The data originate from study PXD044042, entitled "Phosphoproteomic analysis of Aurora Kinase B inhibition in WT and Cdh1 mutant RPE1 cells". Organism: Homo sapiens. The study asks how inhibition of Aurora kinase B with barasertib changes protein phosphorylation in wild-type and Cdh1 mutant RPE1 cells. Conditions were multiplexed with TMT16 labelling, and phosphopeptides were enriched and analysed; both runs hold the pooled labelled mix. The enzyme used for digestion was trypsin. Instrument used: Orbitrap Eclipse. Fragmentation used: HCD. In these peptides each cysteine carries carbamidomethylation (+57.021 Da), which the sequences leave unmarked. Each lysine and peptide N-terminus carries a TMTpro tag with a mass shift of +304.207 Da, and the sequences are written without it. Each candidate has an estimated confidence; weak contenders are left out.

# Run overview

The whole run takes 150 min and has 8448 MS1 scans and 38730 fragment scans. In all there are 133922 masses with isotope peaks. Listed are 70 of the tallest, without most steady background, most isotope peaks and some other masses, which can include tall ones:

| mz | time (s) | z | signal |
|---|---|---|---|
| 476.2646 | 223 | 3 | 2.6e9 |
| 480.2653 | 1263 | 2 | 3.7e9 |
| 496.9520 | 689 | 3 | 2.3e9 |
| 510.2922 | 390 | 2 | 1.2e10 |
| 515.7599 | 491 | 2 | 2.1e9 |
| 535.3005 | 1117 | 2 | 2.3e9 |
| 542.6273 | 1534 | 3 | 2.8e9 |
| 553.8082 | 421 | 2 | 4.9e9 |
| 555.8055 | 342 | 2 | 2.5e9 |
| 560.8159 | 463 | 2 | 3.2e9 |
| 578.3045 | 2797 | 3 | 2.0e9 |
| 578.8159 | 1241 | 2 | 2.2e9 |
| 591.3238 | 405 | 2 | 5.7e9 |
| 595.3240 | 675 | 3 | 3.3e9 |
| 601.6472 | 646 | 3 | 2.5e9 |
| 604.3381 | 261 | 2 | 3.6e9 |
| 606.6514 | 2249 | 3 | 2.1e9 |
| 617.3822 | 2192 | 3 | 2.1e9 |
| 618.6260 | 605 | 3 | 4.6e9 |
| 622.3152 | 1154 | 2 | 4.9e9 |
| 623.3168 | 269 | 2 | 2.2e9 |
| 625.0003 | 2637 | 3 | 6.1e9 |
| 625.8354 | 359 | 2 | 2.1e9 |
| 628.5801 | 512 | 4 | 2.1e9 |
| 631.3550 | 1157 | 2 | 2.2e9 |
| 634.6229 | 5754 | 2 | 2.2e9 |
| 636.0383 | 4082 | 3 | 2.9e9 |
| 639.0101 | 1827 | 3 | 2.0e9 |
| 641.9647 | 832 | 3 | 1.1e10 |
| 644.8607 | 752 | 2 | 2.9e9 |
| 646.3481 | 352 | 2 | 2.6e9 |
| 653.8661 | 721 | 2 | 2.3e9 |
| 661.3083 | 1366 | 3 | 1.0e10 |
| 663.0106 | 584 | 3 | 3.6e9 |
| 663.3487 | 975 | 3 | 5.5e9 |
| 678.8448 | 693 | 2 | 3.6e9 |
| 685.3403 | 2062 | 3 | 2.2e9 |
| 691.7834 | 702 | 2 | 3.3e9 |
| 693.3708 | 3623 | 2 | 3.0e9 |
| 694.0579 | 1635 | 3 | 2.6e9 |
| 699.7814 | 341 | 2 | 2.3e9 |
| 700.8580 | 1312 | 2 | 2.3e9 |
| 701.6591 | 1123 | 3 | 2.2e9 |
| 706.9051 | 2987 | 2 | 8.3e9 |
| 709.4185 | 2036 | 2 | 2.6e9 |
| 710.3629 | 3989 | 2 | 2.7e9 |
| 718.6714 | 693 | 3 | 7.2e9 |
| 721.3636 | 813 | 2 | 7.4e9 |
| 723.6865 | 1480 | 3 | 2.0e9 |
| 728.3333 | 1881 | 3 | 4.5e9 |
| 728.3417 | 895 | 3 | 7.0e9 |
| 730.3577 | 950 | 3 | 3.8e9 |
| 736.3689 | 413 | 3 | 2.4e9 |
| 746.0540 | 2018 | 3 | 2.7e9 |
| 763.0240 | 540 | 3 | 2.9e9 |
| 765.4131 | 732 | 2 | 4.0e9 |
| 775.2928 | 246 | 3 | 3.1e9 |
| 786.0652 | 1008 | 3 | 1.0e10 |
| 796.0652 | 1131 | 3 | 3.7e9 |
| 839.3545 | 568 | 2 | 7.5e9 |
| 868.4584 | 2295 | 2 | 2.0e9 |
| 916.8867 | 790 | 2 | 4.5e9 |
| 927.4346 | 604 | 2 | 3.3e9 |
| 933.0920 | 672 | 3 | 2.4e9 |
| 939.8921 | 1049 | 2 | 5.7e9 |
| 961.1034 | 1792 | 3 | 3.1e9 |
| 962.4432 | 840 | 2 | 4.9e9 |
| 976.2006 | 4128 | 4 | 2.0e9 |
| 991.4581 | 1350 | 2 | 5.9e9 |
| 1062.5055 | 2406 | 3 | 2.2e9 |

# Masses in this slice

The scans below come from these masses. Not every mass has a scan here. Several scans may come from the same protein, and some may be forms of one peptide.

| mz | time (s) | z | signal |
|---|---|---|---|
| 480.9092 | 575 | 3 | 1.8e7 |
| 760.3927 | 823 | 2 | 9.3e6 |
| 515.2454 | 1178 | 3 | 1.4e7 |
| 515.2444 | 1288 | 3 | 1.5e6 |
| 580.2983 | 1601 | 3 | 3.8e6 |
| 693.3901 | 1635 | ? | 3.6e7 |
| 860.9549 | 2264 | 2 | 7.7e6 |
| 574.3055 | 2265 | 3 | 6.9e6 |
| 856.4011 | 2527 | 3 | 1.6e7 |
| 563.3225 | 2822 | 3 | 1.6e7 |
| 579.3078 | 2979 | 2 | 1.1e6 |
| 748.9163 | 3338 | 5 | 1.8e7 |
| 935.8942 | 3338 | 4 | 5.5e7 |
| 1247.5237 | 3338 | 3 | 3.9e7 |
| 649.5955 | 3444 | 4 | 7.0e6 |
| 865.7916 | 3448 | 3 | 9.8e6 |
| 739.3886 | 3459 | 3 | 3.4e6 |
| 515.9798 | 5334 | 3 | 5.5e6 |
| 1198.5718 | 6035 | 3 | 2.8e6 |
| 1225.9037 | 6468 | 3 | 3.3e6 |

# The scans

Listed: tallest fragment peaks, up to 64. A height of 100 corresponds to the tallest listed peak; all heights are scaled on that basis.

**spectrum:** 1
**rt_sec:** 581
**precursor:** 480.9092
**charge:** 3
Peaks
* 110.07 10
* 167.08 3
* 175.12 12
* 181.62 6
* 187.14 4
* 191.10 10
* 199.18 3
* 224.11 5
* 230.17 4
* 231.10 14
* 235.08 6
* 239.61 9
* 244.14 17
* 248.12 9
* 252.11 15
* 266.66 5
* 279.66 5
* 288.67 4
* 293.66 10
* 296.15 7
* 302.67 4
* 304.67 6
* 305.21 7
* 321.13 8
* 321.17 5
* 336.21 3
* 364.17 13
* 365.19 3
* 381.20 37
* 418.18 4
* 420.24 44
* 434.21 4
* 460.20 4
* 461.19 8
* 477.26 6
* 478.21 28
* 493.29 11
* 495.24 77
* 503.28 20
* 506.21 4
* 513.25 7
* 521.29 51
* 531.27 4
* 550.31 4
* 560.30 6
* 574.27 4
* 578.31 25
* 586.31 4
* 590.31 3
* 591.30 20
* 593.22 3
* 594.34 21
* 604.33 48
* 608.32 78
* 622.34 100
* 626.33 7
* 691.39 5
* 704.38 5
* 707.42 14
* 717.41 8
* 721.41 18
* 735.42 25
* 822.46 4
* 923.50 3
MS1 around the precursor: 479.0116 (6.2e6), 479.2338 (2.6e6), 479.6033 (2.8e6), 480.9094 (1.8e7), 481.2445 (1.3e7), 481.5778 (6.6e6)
Matched peaks: [(622.34, "b3"), (608.32, "y5-H3PO4"), (495.24, "y4-H3PO4"), (521.29, "b2"), (604.33, "b3-H2O"), (420.24, "b1"), (381.20, "y3-H3PO4"), (735.42, "b4"), (594.34, "a3"), (503.28, "b2-H2O"), (721.41, "y6-H3PO4"), (244.14, "y2-H3PO4"), (252.11, "internal NH"), (707.42, "a4"), (175.12, "y1"), (493.29, "a2"), (191.10, "y3-H3PO4²⁺"), (110.07, "H immonium"), (248.12, "y4-H3PO4²⁺"), (717.41, "b4-H2O"), (305.21, "tag ion"), (304.67, "y5-H3PO4²⁺"), (224.11, "internal NH-CO"), (822.46, "y7-H3PO4"), (593.22, "y4"), (365.19, "internal INH"), (923.50, "y8-H3PO4")]
Proposed peptides:
1) DTTIINHS[Phospho]R, probability 99%

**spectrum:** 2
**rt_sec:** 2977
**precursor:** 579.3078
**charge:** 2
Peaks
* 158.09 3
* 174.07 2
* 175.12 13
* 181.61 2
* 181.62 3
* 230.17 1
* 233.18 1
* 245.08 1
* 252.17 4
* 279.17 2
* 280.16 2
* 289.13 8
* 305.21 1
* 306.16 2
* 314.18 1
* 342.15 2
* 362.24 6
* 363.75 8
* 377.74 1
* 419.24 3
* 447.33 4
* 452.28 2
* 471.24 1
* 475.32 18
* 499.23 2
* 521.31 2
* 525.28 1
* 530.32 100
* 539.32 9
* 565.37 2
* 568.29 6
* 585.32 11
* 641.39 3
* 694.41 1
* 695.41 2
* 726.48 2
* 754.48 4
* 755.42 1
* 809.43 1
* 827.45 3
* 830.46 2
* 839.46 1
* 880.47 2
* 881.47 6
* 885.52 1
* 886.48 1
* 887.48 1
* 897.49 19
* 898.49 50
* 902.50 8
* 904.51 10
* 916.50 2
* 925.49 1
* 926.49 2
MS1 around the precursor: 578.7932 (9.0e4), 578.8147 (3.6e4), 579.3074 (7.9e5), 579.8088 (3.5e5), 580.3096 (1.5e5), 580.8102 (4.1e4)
Matched peaks: [(530.32, "prec-H3PO4²⁺"), (475.32, "b2"), (175.12, "y1"), (585.32, "y5-H3PO4"), (289.13, "y2-NH3"), (362.24, "b1"), (447.33, "a2"), (754.48, "b5-H3PO4"), (158.09, "y1-NH3"), (419.24, "y3"), (641.39, "b4-H3PO4"), (306.16, "y2"), (342.15, "y5²⁺"), (305.21, "tag ion"), (885.52, "b6-H3PO4")]
Proposed peptides:
1) GIPS[Phospho]IMR, probability 80%

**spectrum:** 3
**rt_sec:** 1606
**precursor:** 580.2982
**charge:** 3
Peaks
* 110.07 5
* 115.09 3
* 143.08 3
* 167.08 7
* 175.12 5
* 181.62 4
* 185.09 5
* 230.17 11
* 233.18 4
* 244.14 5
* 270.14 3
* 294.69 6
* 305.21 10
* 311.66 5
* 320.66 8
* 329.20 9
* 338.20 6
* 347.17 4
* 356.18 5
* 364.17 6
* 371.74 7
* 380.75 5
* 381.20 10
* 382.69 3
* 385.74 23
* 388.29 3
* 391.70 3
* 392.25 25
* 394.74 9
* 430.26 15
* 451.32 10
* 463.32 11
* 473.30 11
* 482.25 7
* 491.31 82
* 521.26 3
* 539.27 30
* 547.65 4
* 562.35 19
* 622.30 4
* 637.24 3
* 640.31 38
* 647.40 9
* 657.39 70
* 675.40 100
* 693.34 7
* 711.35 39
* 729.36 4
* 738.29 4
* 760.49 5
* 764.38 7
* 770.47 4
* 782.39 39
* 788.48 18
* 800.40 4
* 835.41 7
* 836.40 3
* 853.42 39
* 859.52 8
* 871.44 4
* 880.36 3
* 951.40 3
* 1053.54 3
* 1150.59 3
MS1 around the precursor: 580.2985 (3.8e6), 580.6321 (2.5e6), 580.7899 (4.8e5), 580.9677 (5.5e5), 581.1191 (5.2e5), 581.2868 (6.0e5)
Matched peaks: [(675.40, "b4"), (491.31, "b2"), (657.39, "b4-H2O"), (782.39, "y8-H3PO4"), (711.35, "y7-H3PO4"), (853.42, "y9-H3PO4"), (640.31, "y6-H3PO4"), (539.27, "y5-H3PO4"), (392.25, "b1"), (788.48, "b5"), (463.32, "a2"), (473.30, "b2-H2O"), (305.21, "tag ion"), (381.20, "y3-H3PO4"), (647.40, "a4"), (859.52, "b6"), (320.66, "y6-H3PO4²⁺"), (167.08, "internal PS-H2O"), (482.25, "y4-H3PO4"), (244.14, "y2-H3PO4"), (356.18, "y7-H3PO4²⁺"), (185.09, "internal PS"), (760.49, "a5"), (110.07, "H immonium"), (175.12, "y1"), (770.47, "b5-H2O"), (738.29, "y6"), (143.08, "internal AA"), (270.14, "y5-H3PO4²⁺"), (1053.54, "y11-H3PO4"), (880.36, "y8"), (1150.59, "y12-H3PO4"), (391.70, "y8-H3PO4²⁺"), (637.24, "y5"), (115.09, "internal AA-CO"), (951.40, "y9")]
Proposed peptides:
1) SVPSIAAATGTHS[Phospho]R, probability 98%

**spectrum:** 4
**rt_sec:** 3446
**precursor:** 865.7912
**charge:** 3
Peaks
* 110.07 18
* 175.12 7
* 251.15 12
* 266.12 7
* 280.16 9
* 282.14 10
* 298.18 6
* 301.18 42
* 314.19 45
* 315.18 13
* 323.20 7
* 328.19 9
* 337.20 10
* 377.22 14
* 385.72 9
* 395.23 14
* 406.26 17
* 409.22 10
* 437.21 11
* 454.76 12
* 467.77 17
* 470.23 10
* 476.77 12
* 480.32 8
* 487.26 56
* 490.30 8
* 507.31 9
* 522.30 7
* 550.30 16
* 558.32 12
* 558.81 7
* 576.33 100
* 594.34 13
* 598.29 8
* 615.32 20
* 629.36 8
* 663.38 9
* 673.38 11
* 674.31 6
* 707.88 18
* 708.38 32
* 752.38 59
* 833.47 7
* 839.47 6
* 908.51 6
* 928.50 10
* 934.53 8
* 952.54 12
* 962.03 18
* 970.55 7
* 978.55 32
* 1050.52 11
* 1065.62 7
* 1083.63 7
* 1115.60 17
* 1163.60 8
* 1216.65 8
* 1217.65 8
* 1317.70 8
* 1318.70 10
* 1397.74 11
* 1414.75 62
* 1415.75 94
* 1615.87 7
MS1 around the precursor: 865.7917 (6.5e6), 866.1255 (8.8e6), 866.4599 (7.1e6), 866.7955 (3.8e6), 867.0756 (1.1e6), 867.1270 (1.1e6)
Matched peaks: [(576.33, "b3-H3PO4"), (1415.75, "y13+i"), (1414.75, "y13"), (752.38, "y7"), (487.26, "y5"), (978.55, "y9"), (615.32, "y6"), (110.07, "H immonium"), (707.88, "y13²⁺"), (1115.60, "y10"), (406.26, "b1"), (550.30, "internal PTTHL"), (395.23, "internal PPLS"), (251.15, "internal HL"), (1397.74, "y13-NH3"), (673.38, "b4-H3PO4"), (437.21, "internal PTTH"), (1050.52, "b7-H2O"), (470.23, "y5-NH3"), (1318.70, "y12+i"), (507.31, "b2"), (663.38, "internal PTTHLI"), (280.16, "internal PLS-H2O"), (1217.65, "y11+i"), (598.29, "y6-NH3"), (1163.60, "b8-H2O"), (1216.65, "y11"), (1317.70, "y12"), (970.55, "b7-H3PO4"), (1083.63, "b8-H3PO4"), (266.12, "internal HQ"), (175.12, "y1"), (298.18, "internal PLS"), (674.31, "b3")]
Proposed peptides:
1) TTS[Phospho]PPLSIPTTHLIHQPAGSR, probability 98%

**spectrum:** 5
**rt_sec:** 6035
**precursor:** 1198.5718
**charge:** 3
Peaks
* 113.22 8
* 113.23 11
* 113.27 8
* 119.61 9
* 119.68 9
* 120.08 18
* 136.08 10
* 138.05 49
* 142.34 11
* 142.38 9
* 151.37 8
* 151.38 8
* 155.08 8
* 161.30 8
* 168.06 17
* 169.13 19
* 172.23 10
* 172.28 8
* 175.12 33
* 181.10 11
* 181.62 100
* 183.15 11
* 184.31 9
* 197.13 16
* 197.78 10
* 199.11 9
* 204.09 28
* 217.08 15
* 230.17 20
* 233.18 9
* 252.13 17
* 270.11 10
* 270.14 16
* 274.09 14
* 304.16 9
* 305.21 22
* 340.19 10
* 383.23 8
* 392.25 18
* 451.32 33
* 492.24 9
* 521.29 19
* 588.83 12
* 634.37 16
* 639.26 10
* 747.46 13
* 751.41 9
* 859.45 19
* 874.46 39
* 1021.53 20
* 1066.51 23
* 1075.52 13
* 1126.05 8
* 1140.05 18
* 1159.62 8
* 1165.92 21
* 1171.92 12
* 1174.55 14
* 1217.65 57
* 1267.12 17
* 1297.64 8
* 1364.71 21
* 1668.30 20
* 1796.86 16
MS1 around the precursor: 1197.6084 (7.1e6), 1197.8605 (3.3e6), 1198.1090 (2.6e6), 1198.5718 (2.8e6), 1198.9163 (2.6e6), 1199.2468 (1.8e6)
Matched peaks: [(1217.65, "y11"), (874.46, "y8"), (175.12, "y1"), (1066.51, "b17-H3PO4²⁺"), (305.21, "tag ion"), (1165.92, "prec-H3PO4³⁺"), (1364.71, "y12"), (1021.53, "y9"), (859.45, "b13²⁺"), (521.29, "b2"), (1140.05, "b18-H3PO4²⁺"), (392.25, "b1"), (120.08, "F immonium"), (1267.12, "y23-H3PO4²⁺"), (252.13, "internal PTA-H2O"), (270.14, "internal PTA"), (634.37, "b3"), (747.46, "b4"), (588.83, "b8²⁺"), (751.41, "b11²⁺"), (304.16, "y2"), (492.24, "y4"), (1159.62, "b8-NH3"), (383.23, "internal PTAL")]
Proposed peptides:
1) SELISEGRPVETDSES[Phospho]EFPVFPTALTSER, probability 45%
2) SELISEGRPVETDS[Phospho]ESEFPVFPTALTSER, probability 40%
3) SELISEGRPVET[Phospho]DSESEFPVFPTALTSER, probability 5%
The site of the modification is ambiguous.

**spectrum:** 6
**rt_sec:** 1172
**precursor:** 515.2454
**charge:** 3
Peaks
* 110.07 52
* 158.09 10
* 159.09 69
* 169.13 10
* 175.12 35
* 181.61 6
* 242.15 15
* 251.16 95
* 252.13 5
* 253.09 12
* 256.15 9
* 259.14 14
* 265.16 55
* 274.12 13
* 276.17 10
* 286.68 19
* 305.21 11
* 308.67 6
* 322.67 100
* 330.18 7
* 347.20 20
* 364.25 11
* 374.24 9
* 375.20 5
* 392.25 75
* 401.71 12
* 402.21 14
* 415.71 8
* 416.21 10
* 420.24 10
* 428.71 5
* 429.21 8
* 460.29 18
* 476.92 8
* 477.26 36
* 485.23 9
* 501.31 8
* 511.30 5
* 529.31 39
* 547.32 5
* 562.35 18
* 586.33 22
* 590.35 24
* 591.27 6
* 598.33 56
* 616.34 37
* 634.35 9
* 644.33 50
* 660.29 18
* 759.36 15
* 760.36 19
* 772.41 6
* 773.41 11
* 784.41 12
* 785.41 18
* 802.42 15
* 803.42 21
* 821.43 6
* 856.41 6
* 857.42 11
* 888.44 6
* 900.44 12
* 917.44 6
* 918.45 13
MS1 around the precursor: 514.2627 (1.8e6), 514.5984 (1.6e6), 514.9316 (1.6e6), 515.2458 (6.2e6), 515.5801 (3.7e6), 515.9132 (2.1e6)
Matched peaks: [(322.67, "b3²⁺"), (392.25, "b1"), (159.09, "W immonium"), (265.16, "b2²⁺"), (110.07, "H immonium"), (644.33, "b3"), (529.31, "b2"), (616.34, "a3"), (175.12, "y1"), (347.20, "y3"), (460.29, "y4"), (802.42, "y7-H3PO4"), (259.14, "y2-NH3"), (401.71, "y7-H3PO4²⁺"), (253.09, "internal HD"), (305.21, "tag ion"), (364.25, "a1"), (158.09, "y1-NH3"), (276.17, "y2"), (256.15, "b2-H2O²⁺"), (415.71, "b4²⁺"), (501.31, "a2"), (330.18, "y3-NH3"), (308.67, "y6-H3PO4²⁺"), (917.44, "y8-H3PO4"), (547.32, "y5"), (511.30, "b2-H2O")]
Proposed peptides:
1) SHDWS[Phospho]SLATR, probability 90%
2) SHDWSS[Phospho]LATR, probability 10%
The site of the modification is ambiguous.

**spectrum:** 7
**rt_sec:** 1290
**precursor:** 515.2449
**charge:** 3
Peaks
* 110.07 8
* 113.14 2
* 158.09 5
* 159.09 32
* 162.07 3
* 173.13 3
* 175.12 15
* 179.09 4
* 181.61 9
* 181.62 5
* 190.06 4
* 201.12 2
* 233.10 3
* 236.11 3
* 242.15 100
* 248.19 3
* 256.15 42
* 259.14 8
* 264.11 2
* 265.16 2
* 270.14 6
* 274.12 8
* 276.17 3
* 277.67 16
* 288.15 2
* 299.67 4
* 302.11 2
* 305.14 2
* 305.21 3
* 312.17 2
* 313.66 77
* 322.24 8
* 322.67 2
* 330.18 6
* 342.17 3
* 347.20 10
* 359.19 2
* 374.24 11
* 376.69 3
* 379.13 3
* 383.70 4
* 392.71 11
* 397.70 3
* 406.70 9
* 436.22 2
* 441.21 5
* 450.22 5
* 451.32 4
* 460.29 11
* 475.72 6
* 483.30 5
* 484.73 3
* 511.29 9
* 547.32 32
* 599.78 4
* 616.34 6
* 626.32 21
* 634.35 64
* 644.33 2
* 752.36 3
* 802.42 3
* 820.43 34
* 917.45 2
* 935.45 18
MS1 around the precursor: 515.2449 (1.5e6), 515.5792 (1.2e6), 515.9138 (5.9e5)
Same precursor as scan 6, but 2 min later. A modification may sit on another residue here, which would move the fragments between the two sites. Shared peaks include that scan's y1, y2, y3, y4 and y5.
Matched peaks: [(313.66, "b3-H3PO4²⁺"), (634.35, "y6"), (256.15, "b2-H3PO4²⁺"), (820.43, "y7"), (547.32, "y5"), (159.09, "W immonium"), (626.32, "b3-H3PO4"), (935.45, "y8"), (175.12, "y1"), (460.29, "y4"), (347.20, "y3"), (511.29, "b2-H3PO4"), (406.70, "b4-H3PO4²⁺"), (110.07, "H immonium"), (274.12, "internal WS"), (259.14, "y2-NH3"), (616.34, "y6-H2O"), (270.14, "internal SSL-H2O"), (330.18, "y3-NH3"), (158.09, "y1-NH3"), (450.22, "b5-H3PO4²⁺"), (276.17, "y2"), (802.42, "y7-H2O"), (305.21, "tag ion"), (173.13, "internal SL-CO"), (305.14, "b2²⁺"), (917.45, "y8-H2O"), (201.12, "internal SL"), (288.15, "internal SSL"), (359.19, "internal SSLA"), (302.11, "internal DW"), (265.16, "y5-H2O²⁺")]
Proposed peptides:
1) S[Phospho]HDWSSLATR, probability 99%

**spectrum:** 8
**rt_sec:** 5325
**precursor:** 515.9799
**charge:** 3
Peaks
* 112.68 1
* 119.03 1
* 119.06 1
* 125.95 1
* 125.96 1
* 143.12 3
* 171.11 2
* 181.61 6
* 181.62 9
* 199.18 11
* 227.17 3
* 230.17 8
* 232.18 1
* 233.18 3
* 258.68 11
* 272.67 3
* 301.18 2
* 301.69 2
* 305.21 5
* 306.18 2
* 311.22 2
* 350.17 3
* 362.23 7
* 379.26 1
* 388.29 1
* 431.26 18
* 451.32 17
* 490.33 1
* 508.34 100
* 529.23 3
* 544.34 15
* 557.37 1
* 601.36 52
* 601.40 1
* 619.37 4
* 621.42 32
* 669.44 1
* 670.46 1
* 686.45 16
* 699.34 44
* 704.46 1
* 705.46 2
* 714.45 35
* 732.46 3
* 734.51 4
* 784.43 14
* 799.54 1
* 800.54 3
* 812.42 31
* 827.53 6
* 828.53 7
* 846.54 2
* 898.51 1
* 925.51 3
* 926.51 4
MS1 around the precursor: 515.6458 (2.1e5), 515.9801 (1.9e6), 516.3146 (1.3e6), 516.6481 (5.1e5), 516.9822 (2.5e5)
Matched peaks: [(508.34, "y2"), (601.36, "b4-H3PO4"), (699.34, "b4"), (714.45, "b5-H3PO4"), (621.42, "y3"), (812.42, "b5"), (431.26, "b2-H3PO4"), (451.32, "y1"), (544.34, "b3-H3PO4"), (784.43, "a5"), (199.18, "internal LL-CO"), (362.23, "b1"), (827.53, "b6-H3PO4"), (305.21, "tag ion"), (734.51, "y4"), (143.12, "internal IG-CO"), (925.51, "b6"), (529.23, "b2"), (227.17, "internal LL"), (311.22, "y3²⁺"), (171.11, "internal IG"), (490.33, "y2-H2O")]
Proposed peptides:
1) GS[Phospho]IGLLLGK, probability 99%

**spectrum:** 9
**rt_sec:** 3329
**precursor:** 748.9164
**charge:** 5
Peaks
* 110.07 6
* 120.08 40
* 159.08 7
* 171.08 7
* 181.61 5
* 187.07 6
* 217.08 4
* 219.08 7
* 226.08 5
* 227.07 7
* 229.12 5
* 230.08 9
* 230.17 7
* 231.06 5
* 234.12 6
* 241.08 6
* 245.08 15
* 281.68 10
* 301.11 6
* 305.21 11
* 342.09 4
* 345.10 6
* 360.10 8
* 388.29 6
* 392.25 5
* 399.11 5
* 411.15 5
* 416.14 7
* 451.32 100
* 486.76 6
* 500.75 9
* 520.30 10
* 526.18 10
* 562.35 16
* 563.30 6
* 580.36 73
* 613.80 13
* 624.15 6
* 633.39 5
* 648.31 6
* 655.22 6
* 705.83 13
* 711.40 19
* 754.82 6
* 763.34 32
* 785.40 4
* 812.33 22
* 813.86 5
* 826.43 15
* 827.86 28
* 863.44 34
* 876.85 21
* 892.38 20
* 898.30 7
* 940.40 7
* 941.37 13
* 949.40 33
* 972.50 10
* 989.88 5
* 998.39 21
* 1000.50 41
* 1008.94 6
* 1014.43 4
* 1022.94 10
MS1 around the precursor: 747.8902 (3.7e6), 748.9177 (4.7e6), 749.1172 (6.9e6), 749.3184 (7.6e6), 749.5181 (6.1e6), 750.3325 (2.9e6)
Matched peaks: [(451.32, "y1"), (580.36, "y2"), (1000.50, "b6"), (120.08, "F immonium"), (863.44, "b5"), (949.40, "b14-H3PO4²⁺"), (763.34, "b11-H3PO4²⁺"), (827.86, "b12-H3PO4²⁺"), (812.33, "b11²⁺"), (876.85, "b12²⁺"), (998.39, "b14²⁺"), (892.38, "b13-H3PO4²⁺"), (711.40, "y3"), (562.35, "y2-H2O"), (826.43, "y4"), (245.08, "internal DE"), (613.80, "b8²⁺"), (705.83, "b10-H3PO4²⁺"), (941.37, "b13²⁺"), (305.21, "tag ion"), (972.50, "a6"), (520.30, "b2"), (1022.94, "b15-H3PO4²⁺"), (281.68, "y2-H2O²⁺"), (230.08, "internal ND"), (500.75, "b6²⁺"), (360.10, "internal DDE"), (416.14, "internal DAND"), (159.08, "internal DA-CO"), (227.07, "internal DE-H2O"), (648.31, "b9-H3PO4²⁺"), (754.82, "b10²⁺"), (345.10, "internal NDD"), (624.15, "internal PES[Phospho]DD"), (187.07, "internal DA"), (110.07, "H immonium"), (301.11, "internal DAN"), (989.88, "b14-NH3²⁺"), (231.06, "internal DD"), (392.25, "b1"), (633.39, "b3"), (229.12, "internal LD"), (342.09, "internal DDE-H2O"), (217.08, "internal DE-CO")]
Proposed peptides:
1) SQLDDHPES[Phospho]DDEENFIDANDDEDMEK, probability 99%

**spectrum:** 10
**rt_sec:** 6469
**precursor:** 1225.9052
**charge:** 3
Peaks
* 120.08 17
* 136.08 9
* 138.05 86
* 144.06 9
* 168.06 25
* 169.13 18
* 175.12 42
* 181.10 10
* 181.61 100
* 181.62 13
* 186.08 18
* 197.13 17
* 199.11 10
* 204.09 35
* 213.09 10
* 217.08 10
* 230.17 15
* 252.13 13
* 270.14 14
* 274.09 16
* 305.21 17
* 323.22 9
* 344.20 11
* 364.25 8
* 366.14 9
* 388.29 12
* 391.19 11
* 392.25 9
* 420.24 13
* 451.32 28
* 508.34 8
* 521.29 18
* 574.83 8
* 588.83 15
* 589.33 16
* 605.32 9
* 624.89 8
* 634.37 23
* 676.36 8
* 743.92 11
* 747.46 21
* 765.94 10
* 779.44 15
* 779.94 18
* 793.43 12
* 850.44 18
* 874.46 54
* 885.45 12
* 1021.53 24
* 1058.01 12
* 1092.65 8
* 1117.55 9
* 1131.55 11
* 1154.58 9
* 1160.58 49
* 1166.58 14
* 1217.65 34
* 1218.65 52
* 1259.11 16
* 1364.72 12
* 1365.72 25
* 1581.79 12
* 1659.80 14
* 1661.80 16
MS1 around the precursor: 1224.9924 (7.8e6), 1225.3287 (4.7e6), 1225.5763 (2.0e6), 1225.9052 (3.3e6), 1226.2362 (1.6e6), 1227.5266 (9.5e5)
Matched peaks: [(874.46, "y8"), (1218.65, "y11+i"), (175.12, "y1"), (1217.65, "y11"), (1365.72, "y12+i"), (1021.53, "y9"), (634.37, "b3"), (747.46, "b4"), (850.44, "b13-H3PO4²⁺"), (521.29, "b2"), (305.21, "tag ion"), (120.08, "F immonium"), (589.33, "b8²⁺+i"), (588.83, "b8²⁺"), (270.14, "internal PTA"), (252.13, "internal PTA-H2O"), (1364.72, "y12"), (344.20, "internal FPV"), (391.19, "y3"), (605.32, "y5"), (392.25, "b1"), (676.36, "y6"), (364.25, "a1")]
Proposed peptides:
1) SELISEGRPVET[Phospho]DSES[Phospho]EFPVFPTALTSER with an M+2 precursor, probability 30%
2) SELISEGRPVET[Phospho]DS[Phospho]ESEFPVFPTALTSER with an M+2 precursor, probability 25%
3) SELIS[Phospho]EGRPVETDSES[Phospho]EFPVFPTALTSER with an M+2 precursor, probability 20%
4) SELIS[Phospho]EGRPVETDS[Phospho]ESEFPVFPTALTSER with an M+2 precursor, probability 20%
The site of the modification is ambiguous.

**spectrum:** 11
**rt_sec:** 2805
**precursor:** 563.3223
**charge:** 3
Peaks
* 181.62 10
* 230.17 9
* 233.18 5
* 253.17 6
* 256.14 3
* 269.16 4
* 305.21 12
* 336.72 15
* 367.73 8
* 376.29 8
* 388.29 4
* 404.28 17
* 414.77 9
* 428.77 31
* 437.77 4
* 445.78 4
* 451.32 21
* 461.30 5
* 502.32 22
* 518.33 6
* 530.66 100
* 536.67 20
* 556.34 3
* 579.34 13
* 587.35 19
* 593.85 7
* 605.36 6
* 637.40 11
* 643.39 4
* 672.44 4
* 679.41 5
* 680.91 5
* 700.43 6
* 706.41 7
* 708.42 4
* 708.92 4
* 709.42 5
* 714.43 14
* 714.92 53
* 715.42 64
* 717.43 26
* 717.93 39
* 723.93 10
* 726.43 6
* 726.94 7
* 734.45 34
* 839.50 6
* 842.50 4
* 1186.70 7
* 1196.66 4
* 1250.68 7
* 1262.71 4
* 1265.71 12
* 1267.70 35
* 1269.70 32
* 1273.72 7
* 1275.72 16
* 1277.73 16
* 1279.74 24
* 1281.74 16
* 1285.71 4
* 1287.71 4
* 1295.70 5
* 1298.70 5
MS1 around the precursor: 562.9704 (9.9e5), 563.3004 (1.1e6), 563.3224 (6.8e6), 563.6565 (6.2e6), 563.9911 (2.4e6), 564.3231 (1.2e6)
Matched peaks: [(530.66, "prec-H3PO4³⁺"), (734.45, "y3"), (428.77, "b6-H3PO4²⁺"), (717.43, "y3-NH3"), (502.32, "y5²⁺"), (451.32, "y1"), (587.35, "b4-H3PO4"), (404.28, "b1"), (305.21, "tag ion"), (637.40, "y2"), (376.29, "a1"), (367.73, "y3²⁺"), (593.85, "y8-H3PO4²⁺"), (1186.70, "y8-H3PO4"), (518.33, "b3"), (700.43, "b5-H3PO4"), (461.30, "b2"), (445.78, "y4²⁺")]
Proposed peptides:
1) VGGS[Phospho]IRPWK, probability 99%

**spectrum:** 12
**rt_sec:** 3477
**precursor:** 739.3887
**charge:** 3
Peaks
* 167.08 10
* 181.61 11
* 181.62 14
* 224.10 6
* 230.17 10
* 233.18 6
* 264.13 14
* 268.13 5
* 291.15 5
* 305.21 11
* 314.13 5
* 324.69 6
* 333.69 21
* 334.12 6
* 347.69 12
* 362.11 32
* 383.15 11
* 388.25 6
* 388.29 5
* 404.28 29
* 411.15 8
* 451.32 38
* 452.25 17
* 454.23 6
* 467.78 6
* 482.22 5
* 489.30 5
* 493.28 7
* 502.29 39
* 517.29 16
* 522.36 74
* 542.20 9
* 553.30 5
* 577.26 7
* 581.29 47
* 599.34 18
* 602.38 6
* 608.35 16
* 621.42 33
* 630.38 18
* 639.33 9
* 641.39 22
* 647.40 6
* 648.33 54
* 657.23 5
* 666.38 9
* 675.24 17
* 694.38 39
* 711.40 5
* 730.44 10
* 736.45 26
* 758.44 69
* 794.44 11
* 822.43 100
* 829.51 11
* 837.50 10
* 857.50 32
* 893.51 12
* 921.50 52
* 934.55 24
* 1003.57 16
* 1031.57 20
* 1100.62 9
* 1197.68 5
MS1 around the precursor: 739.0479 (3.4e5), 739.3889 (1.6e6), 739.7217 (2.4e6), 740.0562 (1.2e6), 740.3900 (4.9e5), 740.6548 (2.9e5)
Matched peaks: [(822.43, "b4"), (522.36, "y2"), (758.44, "b4-CH4SO"), (648.33, "y9²⁺"), (921.50, "b5"), (581.29, "b2"), (694.38, "b3"), (502.29, "y7-H3PO4²⁺"), (451.32, "y1"), (621.42, "y3"), (362.11, "internal PPS[Phospho]"), (857.50, "b5-CH4SO"), (736.45, "y4"), (934.55, "y6"), (599.34, "y9-H3PO4²⁺"), (630.38, "b3-CH4SO"), (452.25, "b1"), (675.24, "internal PPS[Phospho]PTD"), (517.29, "b2-CH4SO"), (1003.57, "y7-H3PO4"), (893.51, "a5"), (305.21, "tag ion"), (794.44, "a4"), (837.50, "y5"), (1100.62, "y8-H3PO4"), (639.33, "y9-H2O²⁺"), (666.38, "a3"), (467.78, "y6²⁺"), (553.30, "a2"), (314.13, "internal PTD"), (1197.68, "y9-H3PO4")]
Proposed peptides:
1) M[Oxidation]EIQVPPS[Phospho]PTDVAK, probability 99%

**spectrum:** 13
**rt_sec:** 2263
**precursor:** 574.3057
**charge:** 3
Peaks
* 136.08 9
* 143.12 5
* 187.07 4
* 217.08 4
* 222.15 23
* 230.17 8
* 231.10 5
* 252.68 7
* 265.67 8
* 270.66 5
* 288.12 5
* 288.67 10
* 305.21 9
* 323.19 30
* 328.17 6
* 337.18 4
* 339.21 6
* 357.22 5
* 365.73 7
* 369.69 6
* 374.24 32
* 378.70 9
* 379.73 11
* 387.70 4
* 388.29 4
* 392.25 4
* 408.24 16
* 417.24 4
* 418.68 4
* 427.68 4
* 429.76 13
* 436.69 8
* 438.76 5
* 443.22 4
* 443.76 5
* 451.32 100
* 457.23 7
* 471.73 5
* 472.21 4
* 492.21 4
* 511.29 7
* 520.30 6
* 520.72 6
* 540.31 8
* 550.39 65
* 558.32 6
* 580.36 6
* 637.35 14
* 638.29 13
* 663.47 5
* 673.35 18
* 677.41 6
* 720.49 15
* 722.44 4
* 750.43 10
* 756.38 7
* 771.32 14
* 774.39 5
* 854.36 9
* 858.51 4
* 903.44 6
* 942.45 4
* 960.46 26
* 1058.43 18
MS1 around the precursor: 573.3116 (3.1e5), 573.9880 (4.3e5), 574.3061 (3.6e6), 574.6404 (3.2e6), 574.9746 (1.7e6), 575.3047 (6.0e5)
Matched peaks: [(451.32, "y1"), (550.39, "y2"), (960.46, "b7-H3PO4"), (673.35, "b4-H3PO4"), (1058.43, "b7"), (720.49, "y4"), (771.32, "b4"), (638.29, "b3-H2O"), (305.21, "tag ion"), (854.36, "b5-H2O"), (558.32, "b3-H3PO4"), (903.44, "b6-H3PO4"), (288.12, "internal TEG"), (663.47, "y3"), (231.10, "internal TE"), (774.39, "b5-H3PO4"), (472.21, "b1"), (217.08, "internal DT"), (187.07, "internal EG")]
Proposed peptides:
1) S[Phospho]PSDTEGLVK, probability 98%

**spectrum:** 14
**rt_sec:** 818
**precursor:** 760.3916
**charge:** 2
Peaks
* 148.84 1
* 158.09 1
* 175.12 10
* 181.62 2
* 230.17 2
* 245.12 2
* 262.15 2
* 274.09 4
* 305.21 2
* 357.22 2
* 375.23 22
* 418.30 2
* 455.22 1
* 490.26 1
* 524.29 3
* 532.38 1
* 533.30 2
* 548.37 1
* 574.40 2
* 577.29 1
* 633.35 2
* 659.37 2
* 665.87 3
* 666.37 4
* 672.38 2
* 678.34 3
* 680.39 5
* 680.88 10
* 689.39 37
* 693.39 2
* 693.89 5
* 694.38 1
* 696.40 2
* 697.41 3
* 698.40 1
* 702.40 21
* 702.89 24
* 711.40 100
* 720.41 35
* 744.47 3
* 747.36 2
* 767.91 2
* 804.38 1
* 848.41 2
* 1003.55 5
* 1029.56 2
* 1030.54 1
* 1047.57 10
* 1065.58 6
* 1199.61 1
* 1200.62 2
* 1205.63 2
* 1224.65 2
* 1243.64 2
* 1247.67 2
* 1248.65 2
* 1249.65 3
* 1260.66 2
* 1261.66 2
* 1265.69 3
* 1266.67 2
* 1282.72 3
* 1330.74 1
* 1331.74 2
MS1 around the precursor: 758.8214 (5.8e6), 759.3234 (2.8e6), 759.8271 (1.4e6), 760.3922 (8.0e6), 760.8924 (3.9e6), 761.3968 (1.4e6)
Matched peaks: [(711.40, "prec-H3PO4²⁺"), (375.23, "y3"), (175.12, "y1"), (1047.57, "b7-H3PO4"), (744.47, "b4-H3PO4"), (678.34, "y6"), (524.29, "b7-H3PO4²⁺"), (574.40, "b2"), (357.22, "y3-H2O"), (418.30, "b1"), (305.21, "tag ion"), (848.41, "y8-H3PO4"), (245.12, "y2-NH3"), (747.36, "y7-H3PO4"), (262.15, "y2"), (158.09, "y1-NH3"), (490.26, "y4"), (577.29, "y5")]
Proposed peptides:
1) LRTS[Phospho]TSDLSR, probability 85%
2) LRT[Phospho]STSDLSR, probability 15%
The site of the modification is ambiguous.

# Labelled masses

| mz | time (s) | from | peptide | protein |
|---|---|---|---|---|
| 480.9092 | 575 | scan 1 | DTTIINHS[Phospho]R | AMOTL1 |
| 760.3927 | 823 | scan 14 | LRTS[Phospho]TSDLSR (site uncertain) | ARHGAP21 |
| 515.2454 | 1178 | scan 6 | SHDWS[Phospho]SLATR (site uncertain) | CUL7 |
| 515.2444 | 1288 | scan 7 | S[Phospho]HDWSSLATR | CUL7 |
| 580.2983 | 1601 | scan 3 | SVPSIAAATGTHS[Phospho]R | AMOTL1 |
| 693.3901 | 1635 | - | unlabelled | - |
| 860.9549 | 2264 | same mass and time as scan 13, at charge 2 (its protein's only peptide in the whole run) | S[Phospho]PSDTEGLVK | MPZL1 (rests on one peptide) |
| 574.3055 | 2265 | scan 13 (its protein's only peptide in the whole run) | S[Phospho]PSDTEGLVK | MPZL1 (rests on one peptide) |
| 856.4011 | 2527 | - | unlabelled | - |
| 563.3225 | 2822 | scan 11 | VGGS[Phospho]IRPWK | ARHGAP21 |
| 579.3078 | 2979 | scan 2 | GIPS[Phospho]IMR (uncertain) | ARHGAP21, if the peptide is right |
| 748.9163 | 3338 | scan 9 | SQLDDHPES[Phospho]DDEENFIDANDDEDMEK | CEBPZ |
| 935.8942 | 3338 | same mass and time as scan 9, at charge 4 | SQLDDHPES[Phospho]DDEENFIDANDDEDMEK | CEBPZ |
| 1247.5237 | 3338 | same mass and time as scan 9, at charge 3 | SQLDDHPES[Phospho]DDEENFIDANDDEDMEK | CEBPZ |
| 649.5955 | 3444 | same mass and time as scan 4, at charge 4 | TTS[Phospho]PPLSIPTTHLIHQPAGSR | ARHGAP21 |
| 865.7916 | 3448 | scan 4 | TTS[Phospho]PPLSIPTTHLIHQPAGSR | ARHGAP21 |
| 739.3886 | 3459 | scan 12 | M[Oxidation]EIQVPPS[Phospho]PTDVAK | ARHGAP21 |
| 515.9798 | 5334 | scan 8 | GS[Phospho]IGLLLGK | AMOTL1 |
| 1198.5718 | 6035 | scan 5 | SELISEGRPVETDSES[Phospho]EFPVFPTALTSER (site uncertain) | ARHGAP21 |
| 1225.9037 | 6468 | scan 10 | SELISEGRPVET[Phospho]DSES[Phospho]EFPVFPTALTSER with an M+2 precursor (site uncertain) | ARHGAP21 |

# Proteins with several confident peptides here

- Scans 1, 3 and 8: 3 peptides of Angiomotin-like protein 1 (AMOTL1, Q8IY63). These scans cover residues 713-721, 793-806 and 827-835 of its 956 residues.
- Scans 4, 5, 10, 11, 12 and 14: 5 peptides of Rho GTPase-activating protein 21 (ARHGAP21, Q5T5U3). These scans cover residues 246-259, 317-337, 951-959, 1624-1652 and 1858-1867 of its 1958 residues. Scan 2 may belong here too.